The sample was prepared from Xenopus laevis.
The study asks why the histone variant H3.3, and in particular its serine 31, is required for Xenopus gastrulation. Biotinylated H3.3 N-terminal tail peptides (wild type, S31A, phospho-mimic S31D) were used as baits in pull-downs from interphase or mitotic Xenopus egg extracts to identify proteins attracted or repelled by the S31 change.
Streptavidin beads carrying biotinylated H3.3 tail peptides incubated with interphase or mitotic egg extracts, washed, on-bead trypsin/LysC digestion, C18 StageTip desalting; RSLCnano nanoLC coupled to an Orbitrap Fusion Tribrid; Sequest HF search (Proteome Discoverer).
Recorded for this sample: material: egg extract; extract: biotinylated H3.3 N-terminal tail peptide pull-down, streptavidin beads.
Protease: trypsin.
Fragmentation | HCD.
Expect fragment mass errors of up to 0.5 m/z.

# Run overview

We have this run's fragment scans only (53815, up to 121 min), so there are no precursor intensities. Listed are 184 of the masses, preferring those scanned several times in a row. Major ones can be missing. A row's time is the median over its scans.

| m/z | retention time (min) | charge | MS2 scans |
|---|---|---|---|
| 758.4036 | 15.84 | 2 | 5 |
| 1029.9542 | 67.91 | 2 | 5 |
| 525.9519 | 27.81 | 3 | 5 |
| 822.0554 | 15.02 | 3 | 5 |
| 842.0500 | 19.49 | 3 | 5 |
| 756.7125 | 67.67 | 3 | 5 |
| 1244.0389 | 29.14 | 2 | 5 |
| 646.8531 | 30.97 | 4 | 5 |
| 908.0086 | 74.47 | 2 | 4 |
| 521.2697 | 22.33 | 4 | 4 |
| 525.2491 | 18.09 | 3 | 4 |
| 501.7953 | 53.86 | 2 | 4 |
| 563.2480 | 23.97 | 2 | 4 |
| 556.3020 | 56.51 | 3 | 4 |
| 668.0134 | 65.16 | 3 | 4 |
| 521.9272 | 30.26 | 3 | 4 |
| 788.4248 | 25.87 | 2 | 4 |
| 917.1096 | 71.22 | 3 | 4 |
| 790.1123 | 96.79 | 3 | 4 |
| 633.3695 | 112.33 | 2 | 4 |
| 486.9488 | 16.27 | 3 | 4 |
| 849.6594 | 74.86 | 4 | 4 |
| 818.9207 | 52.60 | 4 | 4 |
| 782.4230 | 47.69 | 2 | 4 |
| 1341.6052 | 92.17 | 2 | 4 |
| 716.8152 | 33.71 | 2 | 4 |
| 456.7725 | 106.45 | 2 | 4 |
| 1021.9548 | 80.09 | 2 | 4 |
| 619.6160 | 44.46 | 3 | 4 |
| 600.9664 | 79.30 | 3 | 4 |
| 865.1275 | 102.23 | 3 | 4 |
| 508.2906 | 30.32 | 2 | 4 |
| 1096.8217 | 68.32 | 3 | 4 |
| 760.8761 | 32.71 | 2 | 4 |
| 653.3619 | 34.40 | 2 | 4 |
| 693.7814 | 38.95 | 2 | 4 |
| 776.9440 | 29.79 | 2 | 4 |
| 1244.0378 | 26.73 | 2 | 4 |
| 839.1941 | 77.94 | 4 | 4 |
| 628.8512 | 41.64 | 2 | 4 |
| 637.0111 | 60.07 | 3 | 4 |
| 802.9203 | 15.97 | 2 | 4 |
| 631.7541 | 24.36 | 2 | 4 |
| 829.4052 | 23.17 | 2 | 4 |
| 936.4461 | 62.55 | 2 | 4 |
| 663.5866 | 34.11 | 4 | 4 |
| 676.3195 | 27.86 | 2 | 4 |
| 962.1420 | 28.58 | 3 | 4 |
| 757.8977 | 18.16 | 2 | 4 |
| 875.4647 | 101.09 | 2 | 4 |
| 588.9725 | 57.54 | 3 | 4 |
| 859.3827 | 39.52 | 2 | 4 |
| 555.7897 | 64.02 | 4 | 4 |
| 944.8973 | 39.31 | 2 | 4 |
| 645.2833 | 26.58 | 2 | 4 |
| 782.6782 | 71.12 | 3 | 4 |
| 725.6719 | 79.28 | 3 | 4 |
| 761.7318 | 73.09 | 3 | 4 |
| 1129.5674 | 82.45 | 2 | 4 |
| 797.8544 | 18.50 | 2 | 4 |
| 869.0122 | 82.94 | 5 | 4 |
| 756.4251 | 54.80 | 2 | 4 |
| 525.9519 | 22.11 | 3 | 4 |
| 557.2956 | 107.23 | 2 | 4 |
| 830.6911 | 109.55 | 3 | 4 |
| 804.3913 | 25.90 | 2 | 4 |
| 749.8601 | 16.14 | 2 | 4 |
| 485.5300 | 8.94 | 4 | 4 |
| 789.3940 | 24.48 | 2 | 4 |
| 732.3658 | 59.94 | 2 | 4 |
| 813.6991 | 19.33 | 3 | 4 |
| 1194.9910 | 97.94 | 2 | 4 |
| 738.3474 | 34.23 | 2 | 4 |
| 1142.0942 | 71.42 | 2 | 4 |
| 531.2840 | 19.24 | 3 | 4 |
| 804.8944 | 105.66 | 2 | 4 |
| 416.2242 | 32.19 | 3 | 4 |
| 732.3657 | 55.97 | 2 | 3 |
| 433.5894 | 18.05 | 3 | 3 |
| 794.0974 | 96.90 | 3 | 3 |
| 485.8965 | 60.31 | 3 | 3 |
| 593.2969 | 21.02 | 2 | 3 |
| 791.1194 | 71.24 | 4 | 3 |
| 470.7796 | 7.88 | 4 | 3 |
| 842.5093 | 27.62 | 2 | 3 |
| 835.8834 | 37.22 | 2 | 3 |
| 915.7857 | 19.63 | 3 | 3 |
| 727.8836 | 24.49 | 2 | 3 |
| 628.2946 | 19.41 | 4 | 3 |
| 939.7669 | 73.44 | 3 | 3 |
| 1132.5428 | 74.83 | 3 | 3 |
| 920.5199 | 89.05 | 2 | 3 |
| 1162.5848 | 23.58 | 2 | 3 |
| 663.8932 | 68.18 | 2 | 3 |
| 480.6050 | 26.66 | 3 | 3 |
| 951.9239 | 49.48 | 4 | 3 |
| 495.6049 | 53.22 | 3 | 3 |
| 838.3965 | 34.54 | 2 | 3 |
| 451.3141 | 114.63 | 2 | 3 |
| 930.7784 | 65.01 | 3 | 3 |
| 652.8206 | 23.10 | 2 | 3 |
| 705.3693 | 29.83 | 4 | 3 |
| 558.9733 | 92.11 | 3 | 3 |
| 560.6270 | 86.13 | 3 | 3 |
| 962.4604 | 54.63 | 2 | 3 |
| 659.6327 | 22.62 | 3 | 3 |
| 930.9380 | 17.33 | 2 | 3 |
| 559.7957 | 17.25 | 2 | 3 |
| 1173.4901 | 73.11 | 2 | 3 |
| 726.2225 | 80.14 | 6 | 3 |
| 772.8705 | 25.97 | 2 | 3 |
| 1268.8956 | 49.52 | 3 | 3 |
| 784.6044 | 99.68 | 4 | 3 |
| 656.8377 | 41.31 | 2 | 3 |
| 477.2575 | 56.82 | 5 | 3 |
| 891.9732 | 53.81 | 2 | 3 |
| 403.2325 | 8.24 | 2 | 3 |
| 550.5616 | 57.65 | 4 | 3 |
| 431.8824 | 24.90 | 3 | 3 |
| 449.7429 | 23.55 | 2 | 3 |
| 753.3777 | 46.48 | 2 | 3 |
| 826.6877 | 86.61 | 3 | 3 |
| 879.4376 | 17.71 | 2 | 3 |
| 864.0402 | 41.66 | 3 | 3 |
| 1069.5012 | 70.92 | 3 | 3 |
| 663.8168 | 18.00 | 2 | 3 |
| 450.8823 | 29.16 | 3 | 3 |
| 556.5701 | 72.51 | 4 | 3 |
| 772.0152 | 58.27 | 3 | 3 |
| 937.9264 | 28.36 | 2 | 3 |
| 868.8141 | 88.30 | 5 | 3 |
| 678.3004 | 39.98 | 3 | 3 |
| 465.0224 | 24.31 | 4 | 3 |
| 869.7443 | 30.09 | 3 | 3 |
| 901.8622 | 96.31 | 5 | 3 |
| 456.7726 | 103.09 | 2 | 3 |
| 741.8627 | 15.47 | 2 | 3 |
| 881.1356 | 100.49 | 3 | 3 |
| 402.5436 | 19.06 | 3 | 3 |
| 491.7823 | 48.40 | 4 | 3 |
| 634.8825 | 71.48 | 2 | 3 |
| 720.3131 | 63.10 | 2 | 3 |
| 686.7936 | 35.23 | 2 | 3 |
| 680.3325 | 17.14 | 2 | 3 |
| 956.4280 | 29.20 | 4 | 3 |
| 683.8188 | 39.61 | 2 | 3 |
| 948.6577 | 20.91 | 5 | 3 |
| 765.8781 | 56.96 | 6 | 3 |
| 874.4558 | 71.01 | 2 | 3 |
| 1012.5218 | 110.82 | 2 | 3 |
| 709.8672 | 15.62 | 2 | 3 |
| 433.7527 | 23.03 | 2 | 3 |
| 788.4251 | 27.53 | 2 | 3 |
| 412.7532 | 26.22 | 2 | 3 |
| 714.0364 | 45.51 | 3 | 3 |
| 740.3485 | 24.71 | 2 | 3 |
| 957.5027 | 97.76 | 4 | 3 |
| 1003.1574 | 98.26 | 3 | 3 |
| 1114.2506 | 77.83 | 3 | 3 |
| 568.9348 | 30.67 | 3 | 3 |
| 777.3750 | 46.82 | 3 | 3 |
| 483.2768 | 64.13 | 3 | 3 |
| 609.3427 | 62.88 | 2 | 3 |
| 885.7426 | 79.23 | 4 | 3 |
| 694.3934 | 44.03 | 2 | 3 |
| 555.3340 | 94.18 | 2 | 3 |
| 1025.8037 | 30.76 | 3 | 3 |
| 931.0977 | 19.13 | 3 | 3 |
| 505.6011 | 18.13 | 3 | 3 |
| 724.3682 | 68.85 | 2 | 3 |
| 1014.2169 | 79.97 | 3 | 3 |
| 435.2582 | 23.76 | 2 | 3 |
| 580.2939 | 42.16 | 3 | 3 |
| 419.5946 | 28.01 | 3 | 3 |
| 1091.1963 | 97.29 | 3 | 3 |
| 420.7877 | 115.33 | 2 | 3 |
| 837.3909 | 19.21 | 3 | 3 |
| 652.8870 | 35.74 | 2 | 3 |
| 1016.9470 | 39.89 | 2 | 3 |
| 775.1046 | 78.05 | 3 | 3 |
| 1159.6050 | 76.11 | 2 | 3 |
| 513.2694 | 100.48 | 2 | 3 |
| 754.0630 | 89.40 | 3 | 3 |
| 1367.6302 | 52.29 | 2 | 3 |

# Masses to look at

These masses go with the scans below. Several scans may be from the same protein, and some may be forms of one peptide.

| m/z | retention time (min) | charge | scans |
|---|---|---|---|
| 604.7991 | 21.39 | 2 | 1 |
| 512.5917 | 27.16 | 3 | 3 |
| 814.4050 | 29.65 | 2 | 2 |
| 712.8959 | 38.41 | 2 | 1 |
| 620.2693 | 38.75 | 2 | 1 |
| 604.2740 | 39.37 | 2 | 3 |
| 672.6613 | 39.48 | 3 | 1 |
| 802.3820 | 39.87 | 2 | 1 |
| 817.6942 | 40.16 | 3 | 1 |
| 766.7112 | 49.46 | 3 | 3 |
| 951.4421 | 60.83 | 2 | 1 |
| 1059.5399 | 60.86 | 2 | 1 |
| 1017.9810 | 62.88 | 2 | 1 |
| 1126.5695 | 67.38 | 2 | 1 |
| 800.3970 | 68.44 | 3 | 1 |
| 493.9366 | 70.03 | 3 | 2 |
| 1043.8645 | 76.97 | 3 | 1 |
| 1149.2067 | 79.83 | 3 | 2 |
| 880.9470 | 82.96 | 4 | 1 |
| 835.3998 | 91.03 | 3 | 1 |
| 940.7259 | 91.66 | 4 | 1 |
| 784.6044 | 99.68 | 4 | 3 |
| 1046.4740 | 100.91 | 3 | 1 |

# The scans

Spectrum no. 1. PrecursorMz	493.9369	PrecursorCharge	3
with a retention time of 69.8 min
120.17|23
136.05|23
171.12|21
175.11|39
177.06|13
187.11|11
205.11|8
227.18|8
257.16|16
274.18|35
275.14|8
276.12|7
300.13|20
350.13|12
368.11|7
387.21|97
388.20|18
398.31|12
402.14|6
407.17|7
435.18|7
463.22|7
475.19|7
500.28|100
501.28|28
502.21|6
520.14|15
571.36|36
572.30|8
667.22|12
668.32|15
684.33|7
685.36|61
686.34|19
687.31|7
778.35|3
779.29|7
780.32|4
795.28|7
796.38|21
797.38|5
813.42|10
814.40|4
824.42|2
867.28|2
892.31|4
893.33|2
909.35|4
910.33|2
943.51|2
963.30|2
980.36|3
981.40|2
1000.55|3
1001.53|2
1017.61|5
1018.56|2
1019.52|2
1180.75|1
Interpretation: LGEYGFQNALIVR, probability 0.99
Protein: Albumin (ALB, P02769, Bos taurus), a common contaminant
Annotated peaks: F immonium (120.17), Y immonium (136.05), b2 (171.12), y1 (175.11), y2-NH3 (257.16), y2 (274.18), b3 (300.13), y3 (387.21), y3 M+1 (388.20), b7++ (398.31), y7++ (407.17), a4 (435.18), b4 (463.22), y4 (500.28), y4 M+1 (501.28), b5 (520.14), y5 (571.36), y5 M+1 (572.30), b6 (667.22), y6-NH3 (668.32), y12++ (684.33), y6 (685.36), y6 M+1 (686.34), b7-NH3 (778.35), b7 (795.28), y7-NH3 (796.38), y7-NH3 M+1 (797.38), y7 (813.42), y7 M+1 (814.40), b8-NH3 (892.31), b8-NH3 M+1 (893.33), b8 (909.35), b8 M+1 (910.33), b9 (980.36), b9 M+1 (981.40), y9-NH3 (1000.55), y9-NH3 M+1 (1001.53), y9 (1017.61), y9 M+1 (1018.56)

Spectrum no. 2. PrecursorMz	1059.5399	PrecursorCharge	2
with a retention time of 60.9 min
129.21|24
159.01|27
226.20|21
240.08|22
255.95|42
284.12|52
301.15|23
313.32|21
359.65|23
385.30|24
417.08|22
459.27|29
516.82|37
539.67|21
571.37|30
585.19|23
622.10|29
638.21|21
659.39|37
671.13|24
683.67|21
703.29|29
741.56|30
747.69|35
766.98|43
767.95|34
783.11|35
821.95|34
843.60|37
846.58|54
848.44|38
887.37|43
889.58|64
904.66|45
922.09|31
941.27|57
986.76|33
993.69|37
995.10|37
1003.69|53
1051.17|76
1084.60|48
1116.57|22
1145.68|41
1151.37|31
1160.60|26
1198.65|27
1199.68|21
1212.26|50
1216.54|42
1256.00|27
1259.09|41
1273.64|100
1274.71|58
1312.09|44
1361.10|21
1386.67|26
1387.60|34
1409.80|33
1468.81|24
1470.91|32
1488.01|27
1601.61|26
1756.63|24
Interpretation: WNTDNTLGTEVALEDKLAK, probability 0.99
Protein: Non-selective voltage-gated ion channel VDAC3 (vdac3.L, A0A8J0URE2)
Annotated peaks: b2 (301.15), y4 (459.27), y6 (703.29), y8 (887.37), y9 or b18++ (986.76), y11-H2O (1198.65), y11-H2O M+1 (1199.68), y11 (1216.54), y12 (1273.64), y12 M+1 (1274.71), y13 (1386.67), y14 (1488.01), y15 (1601.61)

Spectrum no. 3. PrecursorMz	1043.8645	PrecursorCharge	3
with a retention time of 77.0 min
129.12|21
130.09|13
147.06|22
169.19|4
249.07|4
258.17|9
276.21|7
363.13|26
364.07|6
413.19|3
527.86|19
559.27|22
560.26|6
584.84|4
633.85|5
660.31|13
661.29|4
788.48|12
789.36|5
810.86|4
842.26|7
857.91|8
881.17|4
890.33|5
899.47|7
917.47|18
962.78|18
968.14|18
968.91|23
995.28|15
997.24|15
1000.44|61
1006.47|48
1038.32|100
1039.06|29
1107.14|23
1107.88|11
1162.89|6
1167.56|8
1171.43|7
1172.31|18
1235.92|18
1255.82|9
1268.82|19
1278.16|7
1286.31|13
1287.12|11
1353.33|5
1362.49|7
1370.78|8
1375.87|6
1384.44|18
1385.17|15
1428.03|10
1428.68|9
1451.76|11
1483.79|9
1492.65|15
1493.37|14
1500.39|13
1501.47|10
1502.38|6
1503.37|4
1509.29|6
Interpretation: no peptide assigned

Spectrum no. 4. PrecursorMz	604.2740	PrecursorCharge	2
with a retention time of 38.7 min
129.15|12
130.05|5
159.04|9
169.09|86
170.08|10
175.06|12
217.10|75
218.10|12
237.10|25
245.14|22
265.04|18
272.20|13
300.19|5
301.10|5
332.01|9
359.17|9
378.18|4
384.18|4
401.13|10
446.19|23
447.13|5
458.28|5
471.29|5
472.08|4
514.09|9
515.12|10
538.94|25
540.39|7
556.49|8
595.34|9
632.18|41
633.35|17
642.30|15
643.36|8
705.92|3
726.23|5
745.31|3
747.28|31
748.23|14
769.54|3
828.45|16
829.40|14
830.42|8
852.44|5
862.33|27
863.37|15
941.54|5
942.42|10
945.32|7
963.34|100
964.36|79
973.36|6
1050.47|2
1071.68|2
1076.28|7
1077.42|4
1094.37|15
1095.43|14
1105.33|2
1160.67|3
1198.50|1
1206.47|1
Interpretation: LMTDDWSSPR, probability 0.99
Protein: Zona pellucida sperm-binding protein 3 (zp3.S, Q91728)
Annotated peaks: W immonium (159.04), y1 (175.06), a2 (217.10), b2 (245.14), y2 (272.20), y3 (359.17), y4 (446.19), y4 M+1 (447.13), precursor-H2O++ (595.34), y5 (632.18), y5 M+1 (633.35), y6 (747.28), y6 M+1 (748.23), y7 (862.33), y7 M+1 (863.37), y8-H2O (945.32), y8 (963.34), y8 M+1 (964.36), y9-H2O (1076.28), y9 (1094.37)

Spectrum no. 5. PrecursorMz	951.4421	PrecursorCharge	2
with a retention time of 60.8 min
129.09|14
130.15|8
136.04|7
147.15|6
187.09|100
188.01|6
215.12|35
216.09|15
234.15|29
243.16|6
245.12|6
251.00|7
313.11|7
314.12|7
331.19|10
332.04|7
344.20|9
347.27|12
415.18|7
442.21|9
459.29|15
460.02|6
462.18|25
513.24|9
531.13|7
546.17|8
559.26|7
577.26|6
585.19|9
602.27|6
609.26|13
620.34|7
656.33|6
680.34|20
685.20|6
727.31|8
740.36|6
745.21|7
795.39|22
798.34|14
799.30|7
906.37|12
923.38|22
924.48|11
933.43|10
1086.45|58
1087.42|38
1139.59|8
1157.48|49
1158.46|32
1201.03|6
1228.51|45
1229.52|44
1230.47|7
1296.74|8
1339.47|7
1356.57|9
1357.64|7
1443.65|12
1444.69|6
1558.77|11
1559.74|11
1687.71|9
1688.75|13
Interpretation: TIEDSQAAYQDAFDISK, probability 0.99
Protein: 14-3-3 domain-containing protein (ywhaq.L, A0A974CWM6)
Annotated peaks: y1-H2O (129.09), Y immonium (136.04), y1 (147.15), a2 (187.09), b2 (215.12), y2 (234.15), b3 (344.20), y3 (347.27), b4-NH3 (442.21), b4 (459.29), y4 or y8++ (462.18), b5 (546.17), y5 (609.26), b6-H2O (656.33), y6 (680.34), b7-H2O (727.31), b7 (745.21), y7 (795.39), b8-H2O (798.34), y8-NH3 (906.37), y8 (923.38), y8 M+1 (924.48), y9 (1086.45), y9 M+1 (1087.42), y10-H2O (1139.59), y10 (1157.48), y10 M+1 (1158.46), y11 (1228.51), y11 M+1 (1229.52), y12 (1356.57), y12 M+1 (1357.64), y13 (1443.65), y13 M+1 (1444.69), y14 (1558.77), y14 M+1 (1559.74), y15 (1687.71)

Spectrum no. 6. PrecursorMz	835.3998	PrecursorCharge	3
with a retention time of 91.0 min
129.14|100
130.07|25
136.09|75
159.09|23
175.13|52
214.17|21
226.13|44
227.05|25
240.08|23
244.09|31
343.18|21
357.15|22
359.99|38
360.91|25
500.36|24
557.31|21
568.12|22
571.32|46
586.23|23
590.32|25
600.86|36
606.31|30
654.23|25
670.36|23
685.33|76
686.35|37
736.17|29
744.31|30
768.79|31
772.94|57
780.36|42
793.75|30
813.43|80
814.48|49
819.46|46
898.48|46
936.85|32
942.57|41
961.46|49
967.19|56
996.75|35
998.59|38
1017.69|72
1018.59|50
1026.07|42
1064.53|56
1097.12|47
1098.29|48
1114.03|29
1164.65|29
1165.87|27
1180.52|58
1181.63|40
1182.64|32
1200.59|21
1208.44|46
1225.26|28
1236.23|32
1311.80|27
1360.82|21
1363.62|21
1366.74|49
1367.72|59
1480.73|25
Compared with scan 1, this peptide measures about 1024.39 Da heavier. Recurring here: scan 1's y1, y4, y5, y6, y7 and y9.
Interpretation: QNC(diox)DQFEKLGEYGFQNALIVR, probability 0.90
Protein: Albumin (ALB, P02769, Bos taurus), a common contaminant
Annotated peaks: Y immonium (136.09), y1 (175.13), y6++ (343.18), y4 (500.36), y5 (571.32), b11-NH3++ or b11-H2O++ (654.23), y6 (685.33), y6 M+1 (686.35), b12++ (744.31), b13++ (772.94), y7 (813.43), y7 M+1 (814.48), y16++ (942.57), b16++ (967.19), y9 (1017.69), y9 M+1 (1018.59), y18++ (1064.53), y10 (1180.52), y10 M+1 (1181.63), y12 (1366.74)

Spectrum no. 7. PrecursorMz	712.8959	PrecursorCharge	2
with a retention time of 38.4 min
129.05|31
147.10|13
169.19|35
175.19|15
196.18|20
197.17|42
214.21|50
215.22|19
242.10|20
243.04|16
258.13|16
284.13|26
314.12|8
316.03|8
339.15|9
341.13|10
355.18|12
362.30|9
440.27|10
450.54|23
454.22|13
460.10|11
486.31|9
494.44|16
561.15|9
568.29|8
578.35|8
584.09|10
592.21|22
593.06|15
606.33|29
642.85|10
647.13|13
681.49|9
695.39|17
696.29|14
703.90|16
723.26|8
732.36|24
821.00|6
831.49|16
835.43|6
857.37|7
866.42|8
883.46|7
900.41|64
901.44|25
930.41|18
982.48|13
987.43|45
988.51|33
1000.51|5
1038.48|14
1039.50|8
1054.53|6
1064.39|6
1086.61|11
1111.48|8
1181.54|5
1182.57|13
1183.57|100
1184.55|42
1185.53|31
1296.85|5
Interpretation: QLPVSPQNTVSVR, probability 0.99
Protein: Zona pellucida sperm-binding protein 3 (zp3.S, Q91728)
Annotated peaks: y1 (175.19), a2 (214.21), b2 (242.10), b3 (339.15), y4 (460.10), y9++ (494.44), y5 (561.15), y11++ (592.21), precursor-H2O++ (703.90), b7-H2O (732.36), y8-NH3 (883.46), y8 (900.41), y8 M+1 (901.44), y9 (987.43), y9 M+1 (988.51), b10 (1064.39), y10 (1086.61), y11 (1183.57), y11 M+1 (1184.55), y12 (1296.85)

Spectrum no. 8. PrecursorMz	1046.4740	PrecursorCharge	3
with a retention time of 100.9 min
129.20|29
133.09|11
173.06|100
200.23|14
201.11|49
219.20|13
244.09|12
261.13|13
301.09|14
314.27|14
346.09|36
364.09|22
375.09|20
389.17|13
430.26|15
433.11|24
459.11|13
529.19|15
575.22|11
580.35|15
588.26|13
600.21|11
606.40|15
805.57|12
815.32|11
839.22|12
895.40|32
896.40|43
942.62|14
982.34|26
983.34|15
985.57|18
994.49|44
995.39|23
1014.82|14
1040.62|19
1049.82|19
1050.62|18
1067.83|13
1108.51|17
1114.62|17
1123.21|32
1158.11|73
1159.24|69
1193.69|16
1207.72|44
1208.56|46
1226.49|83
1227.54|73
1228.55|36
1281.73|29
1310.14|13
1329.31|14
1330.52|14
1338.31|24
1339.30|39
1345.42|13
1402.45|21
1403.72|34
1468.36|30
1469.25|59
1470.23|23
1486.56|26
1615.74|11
Interpretation: TVMENFVAFVDKCCAADDKEACFAVEGPK, probability 0.99
Protein: Albumin (ALB, P02769, Bos taurus), a common contaminant
Annotated peaks: y1-H2O (129.20), a2 (173.06), b2 (201.11), y2 (244.09), y3 (301.09), b3-H2O (314.27), y4 (430.26), y5 (529.19), b5 (575.22), y6 (600.21), precursor-H2O+++ (1040.62), y20++ (1049.82), y21-H2O++ (1114.62), y21++ (1123.21), y23++ (1208.56), y25++ (1339.30), y26++ (1403.72), y27++ (1469.25)

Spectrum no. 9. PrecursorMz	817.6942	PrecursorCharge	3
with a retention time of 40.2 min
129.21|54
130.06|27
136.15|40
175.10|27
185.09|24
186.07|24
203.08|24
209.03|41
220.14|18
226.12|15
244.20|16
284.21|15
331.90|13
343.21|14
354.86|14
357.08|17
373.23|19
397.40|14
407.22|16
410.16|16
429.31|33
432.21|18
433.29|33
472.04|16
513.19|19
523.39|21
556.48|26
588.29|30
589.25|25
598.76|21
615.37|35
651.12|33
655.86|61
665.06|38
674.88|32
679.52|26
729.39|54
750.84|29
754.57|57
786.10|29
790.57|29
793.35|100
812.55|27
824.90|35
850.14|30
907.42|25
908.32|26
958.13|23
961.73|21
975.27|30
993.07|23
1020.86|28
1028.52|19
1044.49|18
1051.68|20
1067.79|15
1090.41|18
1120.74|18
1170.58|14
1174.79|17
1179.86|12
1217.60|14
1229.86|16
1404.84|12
Interpretation: HAYGLGEHYNSVEQLDTSTENS, probability 0.99
Protein: Deubiquitinase OTUD6B (otud6b, Q6GM06)
Annotated peaks: Y immonium (136.15), y2-NH3 (203.08), b2 (209.03), y2 (220.14), b4 (429.31), y4-H2O (432.21), b8++ (433.29), b11++ (615.37), b12-H2O++ (655.86), b12++ (665.06), b13++ (729.39), b14++ (793.35), b15++ (850.14), b16++ (907.42), b17++ (958.13), b9 (1028.52)

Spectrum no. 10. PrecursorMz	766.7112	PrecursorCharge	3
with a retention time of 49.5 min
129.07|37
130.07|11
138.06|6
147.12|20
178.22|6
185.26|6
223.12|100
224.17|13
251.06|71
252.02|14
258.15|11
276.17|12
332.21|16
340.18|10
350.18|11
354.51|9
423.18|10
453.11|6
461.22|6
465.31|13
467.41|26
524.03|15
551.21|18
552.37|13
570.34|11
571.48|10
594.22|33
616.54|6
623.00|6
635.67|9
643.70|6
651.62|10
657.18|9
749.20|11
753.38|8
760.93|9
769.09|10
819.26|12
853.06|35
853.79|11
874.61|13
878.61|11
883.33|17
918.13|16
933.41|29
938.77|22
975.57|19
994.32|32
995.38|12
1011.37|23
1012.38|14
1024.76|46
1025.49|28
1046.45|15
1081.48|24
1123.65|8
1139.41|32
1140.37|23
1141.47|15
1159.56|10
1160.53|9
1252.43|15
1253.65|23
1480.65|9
Interpretation: HLVDEPQNLIKQNCDQFEK, probability 0.99
Protein: Albumin (ALB, P02769, Bos taurus), a common contaminant
Annotated peaks: y1-H2O (129.07), y1 (147.12), a2 (223.12), b2 (251.06), y2-H2O (258.15), y2 (276.17), b3-H2O (332.21), b3 (350.18), y3 (423.18), b4 (465.31), b8++ (467.41), b9++ (524.03), y4 (551.21), y9++ (570.34), b5 (594.22), precursor-H2O+++ (760.93), b7 (819.26), y14++ (853.06), b15++ (874.61), y7 (883.33), b8 (933.41), b16++ (938.77), y8-NH3 (994.32), y8-NH3 M+1 (995.38), y8 (1011.37), y8 M+1 (1012.38), y17++ (1024.76), b9 (1046.45), y18++ (1081.48), y9 (1139.41), y9 M+1 (1140.37), b10 (1159.56), b10 M+1 (1160.53), y10 (1252.43)

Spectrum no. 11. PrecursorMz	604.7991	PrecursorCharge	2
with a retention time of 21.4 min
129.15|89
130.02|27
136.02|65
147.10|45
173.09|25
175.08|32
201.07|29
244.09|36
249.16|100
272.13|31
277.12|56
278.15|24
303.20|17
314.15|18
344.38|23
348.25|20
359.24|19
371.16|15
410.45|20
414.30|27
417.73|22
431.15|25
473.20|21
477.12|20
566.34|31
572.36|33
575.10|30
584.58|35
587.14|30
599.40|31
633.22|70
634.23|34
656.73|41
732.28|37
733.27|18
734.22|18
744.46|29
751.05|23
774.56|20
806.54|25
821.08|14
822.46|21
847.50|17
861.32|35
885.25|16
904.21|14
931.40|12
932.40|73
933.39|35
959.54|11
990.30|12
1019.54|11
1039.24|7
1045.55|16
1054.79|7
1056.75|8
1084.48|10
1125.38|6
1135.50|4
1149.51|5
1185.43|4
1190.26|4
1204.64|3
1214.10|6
Interpretation: YLAEVASGENR, probability 0.99
Protein: 14-3-3 domain-containing protein (ywhaq.L, A0A974CWM6)
Annotated peaks: y1 (175.08), a2 (249.16), y2-NH3 (272.13), b2 (277.12), b3 (348.25), y8++ (431.15), b4 (477.12), y6 (633.22), y6 M+1 (634.23), y7 (732.28), y7 M+1 (733.27), b7 (734.22), y8 (861.32), y9 (932.40), y9 M+1 (933.39), y10 (1045.55)

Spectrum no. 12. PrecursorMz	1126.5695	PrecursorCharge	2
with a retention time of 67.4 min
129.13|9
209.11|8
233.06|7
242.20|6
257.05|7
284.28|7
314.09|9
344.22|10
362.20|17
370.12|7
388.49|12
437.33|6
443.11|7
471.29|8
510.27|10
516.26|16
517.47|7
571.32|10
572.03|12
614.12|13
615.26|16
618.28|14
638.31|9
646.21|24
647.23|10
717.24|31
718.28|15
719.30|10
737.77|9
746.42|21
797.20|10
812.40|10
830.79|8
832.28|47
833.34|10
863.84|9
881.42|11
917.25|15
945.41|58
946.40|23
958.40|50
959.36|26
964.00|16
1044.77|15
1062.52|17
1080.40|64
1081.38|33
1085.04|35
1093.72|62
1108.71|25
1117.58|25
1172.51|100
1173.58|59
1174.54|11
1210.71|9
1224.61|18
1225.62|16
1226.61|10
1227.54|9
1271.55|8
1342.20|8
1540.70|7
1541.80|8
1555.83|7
Interpretation: LFTFHADIC(diox)TLPDTEKQIK, probability 0.90
Protein: Albumin (ALB, P02769, Bos taurus), a common contaminant
Annotated peaks: a2 (233.06), y2-H2O (242.20), b3-H2O (344.22), b3 (362.20), y3-H2O (370.12), y4 (516.26), a5 (618.28), b5 (646.21), b5 M+1 (647.23), b6 (717.24), b6 M+1 (718.28), y6 (746.42), b7 (832.28), b7 M+1 (833.34), b8 (945.41), b8 M+1 (946.40), y8 (958.40), y8 M+1 (959.36), b9 (1080.40), b9 M+1 (1081.38), precursor-H2O++ (1117.58), y10 (1172.51), y10 M+1 (1173.58)

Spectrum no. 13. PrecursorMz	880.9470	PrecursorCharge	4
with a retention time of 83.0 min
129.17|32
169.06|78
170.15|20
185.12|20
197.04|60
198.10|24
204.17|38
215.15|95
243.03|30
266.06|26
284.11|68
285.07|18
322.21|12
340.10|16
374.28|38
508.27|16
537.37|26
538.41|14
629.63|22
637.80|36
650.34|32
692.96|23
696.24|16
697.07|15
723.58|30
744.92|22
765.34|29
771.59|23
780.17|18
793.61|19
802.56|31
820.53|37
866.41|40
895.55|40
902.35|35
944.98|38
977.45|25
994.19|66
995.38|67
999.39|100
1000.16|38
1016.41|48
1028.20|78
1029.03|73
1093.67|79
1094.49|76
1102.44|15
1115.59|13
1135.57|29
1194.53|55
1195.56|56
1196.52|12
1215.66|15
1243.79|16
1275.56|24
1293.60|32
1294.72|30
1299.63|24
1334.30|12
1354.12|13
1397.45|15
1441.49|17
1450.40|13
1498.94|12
Interpretation: Q(deam)LPVSPQNTVSVRCDEDKMVVTVQTDLYGIGK, probability 0.85; else QLPVSPQN(deam)TVSVRCDEDKMVVTVQTDLYGIGK, probability 0.05
The site of the modification is ambiguous.
Protein: Zona pellucida sperm-binding protein 3 (zp3.S, Q91728)
Annotated peaks, taking the likeliest candidate: y1-H2O (129.17), y2 (204.17), a2 (215.15), b2 (243.03), b3-H2O (322.21), b3 (340.10), y4 (374.28), b5-H2O (508.27), y5 (537.37), y6 (650.34), y7 (765.34), y8 (866.41), y9-NH3 (977.45), y9 (994.19), b18++ or y27+++ (999.39), y28+++ (1028.20), y10 (1093.67), y20++ or b11-NH3 (1135.57), y11 (1194.53), y12-H2O (1275.56), y12 (1293.60), y12 M+1 (1294.72)

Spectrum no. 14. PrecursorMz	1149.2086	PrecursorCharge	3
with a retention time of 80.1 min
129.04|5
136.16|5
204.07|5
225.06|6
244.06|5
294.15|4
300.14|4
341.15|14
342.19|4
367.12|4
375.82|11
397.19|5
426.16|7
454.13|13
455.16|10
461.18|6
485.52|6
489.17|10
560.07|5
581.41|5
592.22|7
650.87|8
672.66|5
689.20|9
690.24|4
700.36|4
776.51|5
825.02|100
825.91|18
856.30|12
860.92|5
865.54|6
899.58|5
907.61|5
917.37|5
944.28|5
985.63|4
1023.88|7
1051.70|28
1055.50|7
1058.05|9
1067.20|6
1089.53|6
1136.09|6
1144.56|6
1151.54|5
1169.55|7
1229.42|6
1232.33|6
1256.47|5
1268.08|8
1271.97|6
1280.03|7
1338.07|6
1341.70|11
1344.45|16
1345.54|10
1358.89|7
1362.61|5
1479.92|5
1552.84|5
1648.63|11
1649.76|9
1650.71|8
Interpretation: SHC(triox)IAEVEKDAIPENLPPLTADFAEDKDVCK, probability 0.40; else other, probability 0.60
Protein: Albumin (ALB, P02769, Bos taurus), a common contaminant, if the peptide is right
Annotated peaks: y1-H2O (129.04), b2 (225.06), b3 (375.82), y8++ (454.13), b4 (489.17), b5 (560.07), y5 (592.22), b6 (689.20), y14++ (776.51), y15++ (825.02), b16++ (899.58), b8 (917.37), y19++ (1051.70), y10-H2O (1151.54), y10 (1169.55), y12 (1341.70), b12 (1344.45), b12 M+1 (1345.54), y15 (1648.63), y15 M+1 (1649.76)

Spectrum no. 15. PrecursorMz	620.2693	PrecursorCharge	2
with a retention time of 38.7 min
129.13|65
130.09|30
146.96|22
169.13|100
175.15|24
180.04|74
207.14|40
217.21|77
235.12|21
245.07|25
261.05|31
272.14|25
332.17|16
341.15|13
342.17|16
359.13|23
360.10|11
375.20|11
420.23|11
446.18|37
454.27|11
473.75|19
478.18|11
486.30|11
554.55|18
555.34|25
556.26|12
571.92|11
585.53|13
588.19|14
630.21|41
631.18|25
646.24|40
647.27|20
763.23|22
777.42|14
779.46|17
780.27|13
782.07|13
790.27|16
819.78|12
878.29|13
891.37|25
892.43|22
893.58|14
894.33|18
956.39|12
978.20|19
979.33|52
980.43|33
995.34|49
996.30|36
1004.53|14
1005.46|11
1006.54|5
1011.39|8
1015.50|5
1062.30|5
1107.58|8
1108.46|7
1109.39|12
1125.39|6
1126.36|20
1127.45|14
Compared with scan 4, the neutral mass is about 31.99 Da heavier. The peaks in common include scan 4's b2, y1, y2, y3 and y4. Moved by the same mass: scan 4's y7 to 894.33, y8 to 995.34, y9 to 1126.36.
Interpretation: LMTDDW(diox)SSPR, probability 0.90
Protein: Zona pellucida sperm-binding protein 3 (zp3.S, Q91728)
Annotated peaks: y1 (175.15), a2 (217.21), b2 (245.07), y2 (272.14), y3-H2O (341.15), y3-NH3 (342.17), y3 (359.13), y4 (446.18), y7 (894.33), y8 (995.34), y8 M+1 (996.30), y9-NH3 (1109.39), y9 (1126.36), y9 M+1 (1127.45)

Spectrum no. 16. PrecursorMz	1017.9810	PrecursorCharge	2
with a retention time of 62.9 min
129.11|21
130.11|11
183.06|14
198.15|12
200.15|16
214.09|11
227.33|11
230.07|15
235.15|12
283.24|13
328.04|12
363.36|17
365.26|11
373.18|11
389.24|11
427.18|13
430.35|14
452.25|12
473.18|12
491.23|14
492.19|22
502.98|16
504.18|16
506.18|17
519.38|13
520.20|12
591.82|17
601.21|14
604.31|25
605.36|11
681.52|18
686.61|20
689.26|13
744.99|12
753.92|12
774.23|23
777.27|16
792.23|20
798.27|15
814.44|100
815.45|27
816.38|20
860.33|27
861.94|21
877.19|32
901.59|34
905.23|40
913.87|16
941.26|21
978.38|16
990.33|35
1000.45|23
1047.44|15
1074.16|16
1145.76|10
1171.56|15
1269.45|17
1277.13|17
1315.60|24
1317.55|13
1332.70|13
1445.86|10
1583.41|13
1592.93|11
Interpretation: AQEDFEGSEEVPLIQTKD, probability 0.99
Protein: a variant or close relative of ubiquitinyl hydrolase 1 (usp9x.S, A0A8J0UK13)
Annotated peaks: b2-NH3 (183.06), b2 (200.15), y3 (363.36), b4-NH3 (427.18), y4-H2O (473.18), y4 (491.23), y5 (604.31), y5 M+1 (605.36), b7 (777.27), y7 (814.44), y7 M+1 (815.45), y10 (1171.56), y12 (1315.60)

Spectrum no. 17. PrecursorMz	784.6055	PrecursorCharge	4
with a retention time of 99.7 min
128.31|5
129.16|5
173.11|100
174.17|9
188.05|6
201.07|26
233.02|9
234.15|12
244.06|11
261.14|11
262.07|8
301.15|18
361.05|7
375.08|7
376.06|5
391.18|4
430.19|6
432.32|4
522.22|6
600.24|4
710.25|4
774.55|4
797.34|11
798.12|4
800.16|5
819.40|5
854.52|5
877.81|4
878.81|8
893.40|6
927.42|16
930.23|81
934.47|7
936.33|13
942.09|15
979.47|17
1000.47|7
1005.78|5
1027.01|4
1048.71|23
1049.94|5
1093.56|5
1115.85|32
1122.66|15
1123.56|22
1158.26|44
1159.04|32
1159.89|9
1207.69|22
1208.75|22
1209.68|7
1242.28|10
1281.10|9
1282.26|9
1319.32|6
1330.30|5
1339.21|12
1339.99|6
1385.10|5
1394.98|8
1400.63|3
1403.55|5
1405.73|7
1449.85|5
Relative to scan 8, this peptide measures about 2.01 Da lighter. Shared peaks include that scan's b2, y2, y3, y4, y6, y21++, y23++ and y25++.
Interpretation: TVM(ox)E(-h2o)NFVAFVDKCCAADDKEACFAVEGPK, probability 0.80; else T(-h2o)VM(ox)ENFVAFVDKCCAADDKEACFAVEGPK, probability 0.05; else other, probability 0.15
The site of the modification is ambiguous.
Protein: Albumin (ALB, P02769, Bos taurus), a common contaminant
Annotated peaks, taking the likeliest candidate: y1-H2O (129.16), a2 (173.11), b2 (201.07), y2 (244.06), y3 (301.15), y4 (430.19), y6 (600.24), b22+++ (797.34), b7 (819.40), y17++ (878.81), y26+++ (930.23), b18++ (979.47), y19++ (1000.47), y21++ (1123.56), y23++ (1208.75), y24++ (1282.26), y25++ (1339.21), y26++ (1394.98)

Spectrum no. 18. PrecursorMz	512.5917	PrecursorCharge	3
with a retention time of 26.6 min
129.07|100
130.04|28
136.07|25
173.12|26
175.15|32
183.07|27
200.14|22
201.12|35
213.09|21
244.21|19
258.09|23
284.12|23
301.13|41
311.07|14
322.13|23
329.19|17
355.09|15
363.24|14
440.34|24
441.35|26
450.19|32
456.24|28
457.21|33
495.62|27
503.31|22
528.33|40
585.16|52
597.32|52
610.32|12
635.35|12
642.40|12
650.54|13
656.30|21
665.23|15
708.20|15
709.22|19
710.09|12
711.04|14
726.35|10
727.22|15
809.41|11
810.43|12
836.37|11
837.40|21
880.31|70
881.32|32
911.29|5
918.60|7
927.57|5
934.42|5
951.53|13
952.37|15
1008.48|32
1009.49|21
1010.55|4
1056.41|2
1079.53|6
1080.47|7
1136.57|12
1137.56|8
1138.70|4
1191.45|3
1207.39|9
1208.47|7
Interpretation: KAEAGAGAAT(-h2o)EFQFR, probability 0.80; else KAEAGAGAATE(-h2o)FQFR, probability 0.10
The site of the modification is ambiguous.
Protein: Small ribosomal subunit protein eS10 (rps10, Q07254)
Annotated peaks, taking the likeliest candidate: y1 (175.15), b2-NH3 (183.07), b2 (200.14), b7-H2O++ (284.12), a3 (301.13), b3-H2O (311.07), y2 (322.13), b3 (329.19), y3 (450.19), b5 (457.21), b6 (528.33), b7 (585.16), y4 (597.32), b8 (656.30), y5 (726.35), b9 (727.22), y6 (809.41), b10 (810.43), y7 (880.31), y7 M+1 (881.32), y8-NH3 (934.42), y8 (951.53), y9 (1008.48), y9 M+1 (1009.49), y10 (1079.53), y11 (1136.57), y11 M+1 (1137.56)

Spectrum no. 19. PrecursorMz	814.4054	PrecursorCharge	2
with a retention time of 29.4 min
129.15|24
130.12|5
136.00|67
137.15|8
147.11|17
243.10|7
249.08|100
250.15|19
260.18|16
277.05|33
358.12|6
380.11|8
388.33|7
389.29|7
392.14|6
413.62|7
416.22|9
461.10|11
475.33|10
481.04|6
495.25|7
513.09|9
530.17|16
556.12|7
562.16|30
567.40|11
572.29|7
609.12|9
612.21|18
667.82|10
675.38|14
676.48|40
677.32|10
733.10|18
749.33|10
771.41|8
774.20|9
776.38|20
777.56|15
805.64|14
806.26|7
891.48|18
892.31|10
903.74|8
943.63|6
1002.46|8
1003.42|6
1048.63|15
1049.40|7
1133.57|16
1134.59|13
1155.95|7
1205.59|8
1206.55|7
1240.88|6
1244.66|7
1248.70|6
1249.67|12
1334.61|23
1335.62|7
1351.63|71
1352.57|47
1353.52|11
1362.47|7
Interpretation: YICDNQDTISSKLK, probability 0.99
Protein: Albumin (ALB, P02769, Bos taurus), a common contaminant
Annotated peaks: y1-H2O (129.15), y1 (147.11), y2-NH3 (243.10), a2 (249.08), y2 (260.18), b2 (277.05), b3 (380.11), y3 (388.33), y4 (475.33), b4 (495.25), y5 (562.16), y10++ (567.40), b5 (609.12), y6 (675.38), y12++ (676.48), y13++ (733.10), y7 (776.38), precursor-H2O++ (805.64), y8 (891.48), y8 M+1 (892.31), y9-NH3 (1002.46), y9-NH3 M+1 (1003.42), y10 (1133.57), y10 M+1 (1134.59), y11 (1248.70), y12-NH3 (1334.61), y12-NH3 M+1 (1335.62), y12 (1351.63), y12 M+1 (1352.57)

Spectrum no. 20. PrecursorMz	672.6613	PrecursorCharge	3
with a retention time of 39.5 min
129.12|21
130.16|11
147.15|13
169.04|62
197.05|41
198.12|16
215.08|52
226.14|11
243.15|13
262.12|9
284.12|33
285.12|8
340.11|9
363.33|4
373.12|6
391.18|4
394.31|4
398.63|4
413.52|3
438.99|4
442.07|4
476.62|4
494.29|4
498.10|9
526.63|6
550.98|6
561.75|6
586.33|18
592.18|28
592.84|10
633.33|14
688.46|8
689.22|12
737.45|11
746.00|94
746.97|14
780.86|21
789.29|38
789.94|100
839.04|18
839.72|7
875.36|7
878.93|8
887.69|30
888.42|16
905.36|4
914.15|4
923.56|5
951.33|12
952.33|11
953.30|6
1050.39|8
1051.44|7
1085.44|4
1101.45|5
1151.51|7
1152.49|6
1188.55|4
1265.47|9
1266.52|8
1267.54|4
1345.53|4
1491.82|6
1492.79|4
Interpretation: Q(deam)LPVSPQNTVSVRCDEDK, probability 0.95
Protein: Zona pellucida sperm-binding protein 3 (zp3.S, Q91728)
Annotated peaks: y1-H2O (129.12), y1 (147.15), a2 (215.08), b2-NH3 (226.14), b2 (243.15), y2 (262.12), b3 (340.11), y3-H2O (373.12), y3 (391.18), y5-NH3 or y16+++ (592.18), y11++ (633.33), y12-H2O++ (688.46), y13++ (746.00), y14++ (789.29), y15++ (839.04), y16++ (887.69), y8 (951.33), y9 (1050.39), y10 (1151.51), y11 (1265.47), y11 M+1 (1266.52)

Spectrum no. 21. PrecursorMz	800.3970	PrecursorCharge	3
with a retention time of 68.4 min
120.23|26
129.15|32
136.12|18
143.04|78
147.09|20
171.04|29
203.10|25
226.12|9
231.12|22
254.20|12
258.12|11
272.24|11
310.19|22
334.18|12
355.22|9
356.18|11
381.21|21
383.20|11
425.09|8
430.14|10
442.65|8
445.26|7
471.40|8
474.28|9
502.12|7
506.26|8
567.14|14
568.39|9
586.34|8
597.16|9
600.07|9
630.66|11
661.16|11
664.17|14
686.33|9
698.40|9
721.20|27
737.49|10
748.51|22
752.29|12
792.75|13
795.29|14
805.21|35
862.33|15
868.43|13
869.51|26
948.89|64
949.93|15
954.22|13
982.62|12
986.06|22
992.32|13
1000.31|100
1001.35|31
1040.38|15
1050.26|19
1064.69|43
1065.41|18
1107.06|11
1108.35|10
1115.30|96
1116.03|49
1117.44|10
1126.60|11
Interpretation: AVTECGTELSSEERNLLSVAYK, probability 0.99
Protein: 14-3-3 domain-containing protein (ywhaq.L, A0A974CWM6)
Annotated peaks: y1-H2O (129.15), Y immonium (136.12), a2 (143.04), y1 (147.09), b2 (171.04), b3-H2O (254.20), b3 (272.24), y2 (310.19), y3 (381.21), b4-H2O (383.20), y8-H2O++ (445.26), y5 (567.14), y13++ (748.51), y14++ (805.21), y15++ (869.51), y17++ (948.89), y18++ (1000.31), y19++ (1064.69), y20++ (1115.30)

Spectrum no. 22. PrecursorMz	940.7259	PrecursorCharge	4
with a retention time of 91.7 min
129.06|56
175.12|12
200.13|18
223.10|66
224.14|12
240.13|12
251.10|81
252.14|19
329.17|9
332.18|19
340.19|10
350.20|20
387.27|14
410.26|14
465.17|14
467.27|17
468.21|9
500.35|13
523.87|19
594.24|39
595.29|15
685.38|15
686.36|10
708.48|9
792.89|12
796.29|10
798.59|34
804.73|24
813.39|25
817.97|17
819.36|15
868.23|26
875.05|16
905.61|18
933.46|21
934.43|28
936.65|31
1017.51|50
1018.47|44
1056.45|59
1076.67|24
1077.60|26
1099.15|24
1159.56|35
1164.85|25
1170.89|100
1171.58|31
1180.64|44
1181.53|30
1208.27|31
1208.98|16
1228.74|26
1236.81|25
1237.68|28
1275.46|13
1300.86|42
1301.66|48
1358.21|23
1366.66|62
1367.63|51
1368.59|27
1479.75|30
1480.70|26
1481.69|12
Against scan 10, this peptide measures about 1461.76 Da heavier. Recurring here: scan 10's b3, b4, b5, b7, b8++, b9++, b10 and b15++. Moved by the same mass, divided by the ion's charge: that scan's y9++ to 1300.86 (y22++ here).
Interpretation: HLVDEPQNLIKQN(deam)CDQFEKLGEYGFQNALIVR, probability 0.55; else HLVDEPQNLIKQ(deam)NCDQFEKLGEYGFQNALIVR, probability 0.20; else HLVDEPQNLIKQNCDQ(deam)FEKLGEYGFQNALIVR, probability 0.10
The site of the modification is ambiguous.
Protein: Albumin (ALB, P02769, Bos taurus), a common contaminant
Annotated peaks, taking the likeliest candidate: y1 (175.12), a2 (223.10), b2 (251.10), b3-H2O (332.18), b3 (350.20), y3 (387.27), b7++ (410.26), b4 (465.17), b8++ (467.27), y4 (500.35), b9++ (523.87), b5 (594.24), b5 M+1 (595.29), y6 (685.38), b12++ (708.48), y7 (813.39), b7 (819.36), b15++ (875.05), y23+++ (905.61), b8 or y16-H2O++ (933.46), y9 (1017.51), y27+++ (1056.45), y28+++ (1099.15), b10 (1159.56), y30+++ (1170.89), y10 (1180.64), y10 M+1 (1181.53), y31+++ (1208.27), y22++ (1300.86), y12 (1366.66), y12 M+1 (1367.63), y13 (1479.75), y13 M+1 (1480.70)

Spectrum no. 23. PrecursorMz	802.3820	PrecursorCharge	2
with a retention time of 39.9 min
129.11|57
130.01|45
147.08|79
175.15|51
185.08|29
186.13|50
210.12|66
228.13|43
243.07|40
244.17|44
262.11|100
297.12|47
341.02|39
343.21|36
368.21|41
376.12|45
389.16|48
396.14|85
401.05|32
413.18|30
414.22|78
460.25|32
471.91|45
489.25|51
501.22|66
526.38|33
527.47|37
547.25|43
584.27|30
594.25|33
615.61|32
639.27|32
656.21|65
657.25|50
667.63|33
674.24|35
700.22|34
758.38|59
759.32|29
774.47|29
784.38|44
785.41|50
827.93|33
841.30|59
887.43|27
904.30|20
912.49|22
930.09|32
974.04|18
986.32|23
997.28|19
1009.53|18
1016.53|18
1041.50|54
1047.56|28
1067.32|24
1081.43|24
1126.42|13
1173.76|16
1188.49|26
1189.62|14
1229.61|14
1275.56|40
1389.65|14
Interpretation: GQGAVSTVTEGQLNDQ, probability 0.99
Protein: Protein SEC13 homolog (sec13.S, Q7ZYJ8)
Annotated peaks: y1-H2O (129.11), y1 (147.08), b2 (186.13), b3 (243.07), y2 (262.11), b4-NH3 (297.12), y3 (376.12), b5 (413.18), y4 (489.25), b7-NH3 (584.27), y6 (674.24), b8 (700.22), y8-NH3 (887.43), y8 (904.30), b10-H2O (912.49)

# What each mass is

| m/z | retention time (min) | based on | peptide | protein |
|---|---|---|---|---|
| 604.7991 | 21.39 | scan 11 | YLAEVASGENR | ywhaq.L |
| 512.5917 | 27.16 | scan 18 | KAEAGAGAAT(-h2o)EFQFR (site uncertain) | rps10 |
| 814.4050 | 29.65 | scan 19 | YICDNQDTISSKLK | ALB of Bos taurus, a contaminant |
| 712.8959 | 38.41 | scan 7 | QLPVSPQNTVSVR | zp3.S |
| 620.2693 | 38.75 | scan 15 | LMTDDW(diox)SSPR | zp3.S |
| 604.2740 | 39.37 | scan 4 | LMTDDWSSPR | zp3.S |
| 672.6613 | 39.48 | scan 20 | Q(deam)LPVSPQNTVSVRCDEDK | zp3.S |
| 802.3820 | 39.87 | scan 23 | GQGAVSTVTEGQLNDQ | sec13.S |
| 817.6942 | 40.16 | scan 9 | HAYGLGEHYNSVEQLDTSTENS | otud6b |
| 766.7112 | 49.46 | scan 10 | HLVDEPQNLIKQNCDQFEK | ALB of Bos taurus, a contaminant |
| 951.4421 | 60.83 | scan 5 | TIEDSQAAYQDAFDISK | ywhaq.L |
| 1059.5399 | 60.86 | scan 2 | WNTDNTLGTEVALEDKLAK | vdac3.L |
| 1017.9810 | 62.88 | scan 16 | AQEDFEGSEEVPLIQTKD | a variant or close relative of usp9x.S |
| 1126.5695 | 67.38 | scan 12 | LFTFHADIC(diox)TLPDTEKQIK | ALB of Bos taurus, a contaminant |
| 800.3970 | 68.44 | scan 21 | AVTECGTELSSEERNLLSVAYK | ywhaq.L |
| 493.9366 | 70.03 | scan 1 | LGEYGFQNALIVR | ALB of Bos taurus, a contaminant |
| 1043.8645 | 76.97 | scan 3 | unknown | - |
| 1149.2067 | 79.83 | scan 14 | SHC(triox)IAEVEKDAIPENLPPLTADFAEDKDVCK (only a guess) | ALB of Bos taurus, a contaminant, if the peptide is right |
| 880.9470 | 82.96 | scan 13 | Q(deam)LPVSPQNTVSVRCDEDKMVVTVQTDLYGIGK (site uncertain) | zp3.S |
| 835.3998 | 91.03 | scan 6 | QNC(diox)DQFEKLGEYGFQNALIVR | ALB of Bos taurus, a contaminant |
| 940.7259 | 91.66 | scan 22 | HLVDEPQNLIKQN(deam)CDQFEKLGEYGFQNALIVR (site uncertain) | ALB of Bos taurus, a contaminant |
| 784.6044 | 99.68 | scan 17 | TVM(ox)E(-h2o)NFVAFVDKCCAADDKEACFAVEGPK (site uncertain) | ALB of Bos taurus, a contaminant |
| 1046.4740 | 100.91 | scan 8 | TVMENFVAFVDKCCAADDKEACFAVEGPK | ALB of Bos taurus, a contaminant |

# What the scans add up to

- Scans 1, 6, 8, 10, 12, 17, 19 and 22: 7 peptides of Albumin (ALB, P02769, Bos taurus), a common contaminant. These scans cover residues 286-299, 402-433, 529-547 and 569-597 of its 607 residues. Scan 14 may belong here too.
- Scans 4, 7, 13, 15 and 20: 4 peptides of Zona pellucida sperm-binding protein 3 (zp3.S, Q91728). These scans cover residues 62-93 and 203-212 of its 460 residues.
- Scans 5, 11 and 21: 3 peptides of 14-3-3 domain-containing protein (ywhaq.L, A0A974CWM6). These scans cover residues 28-49, 128-138 and 141-157 of its 246 residues.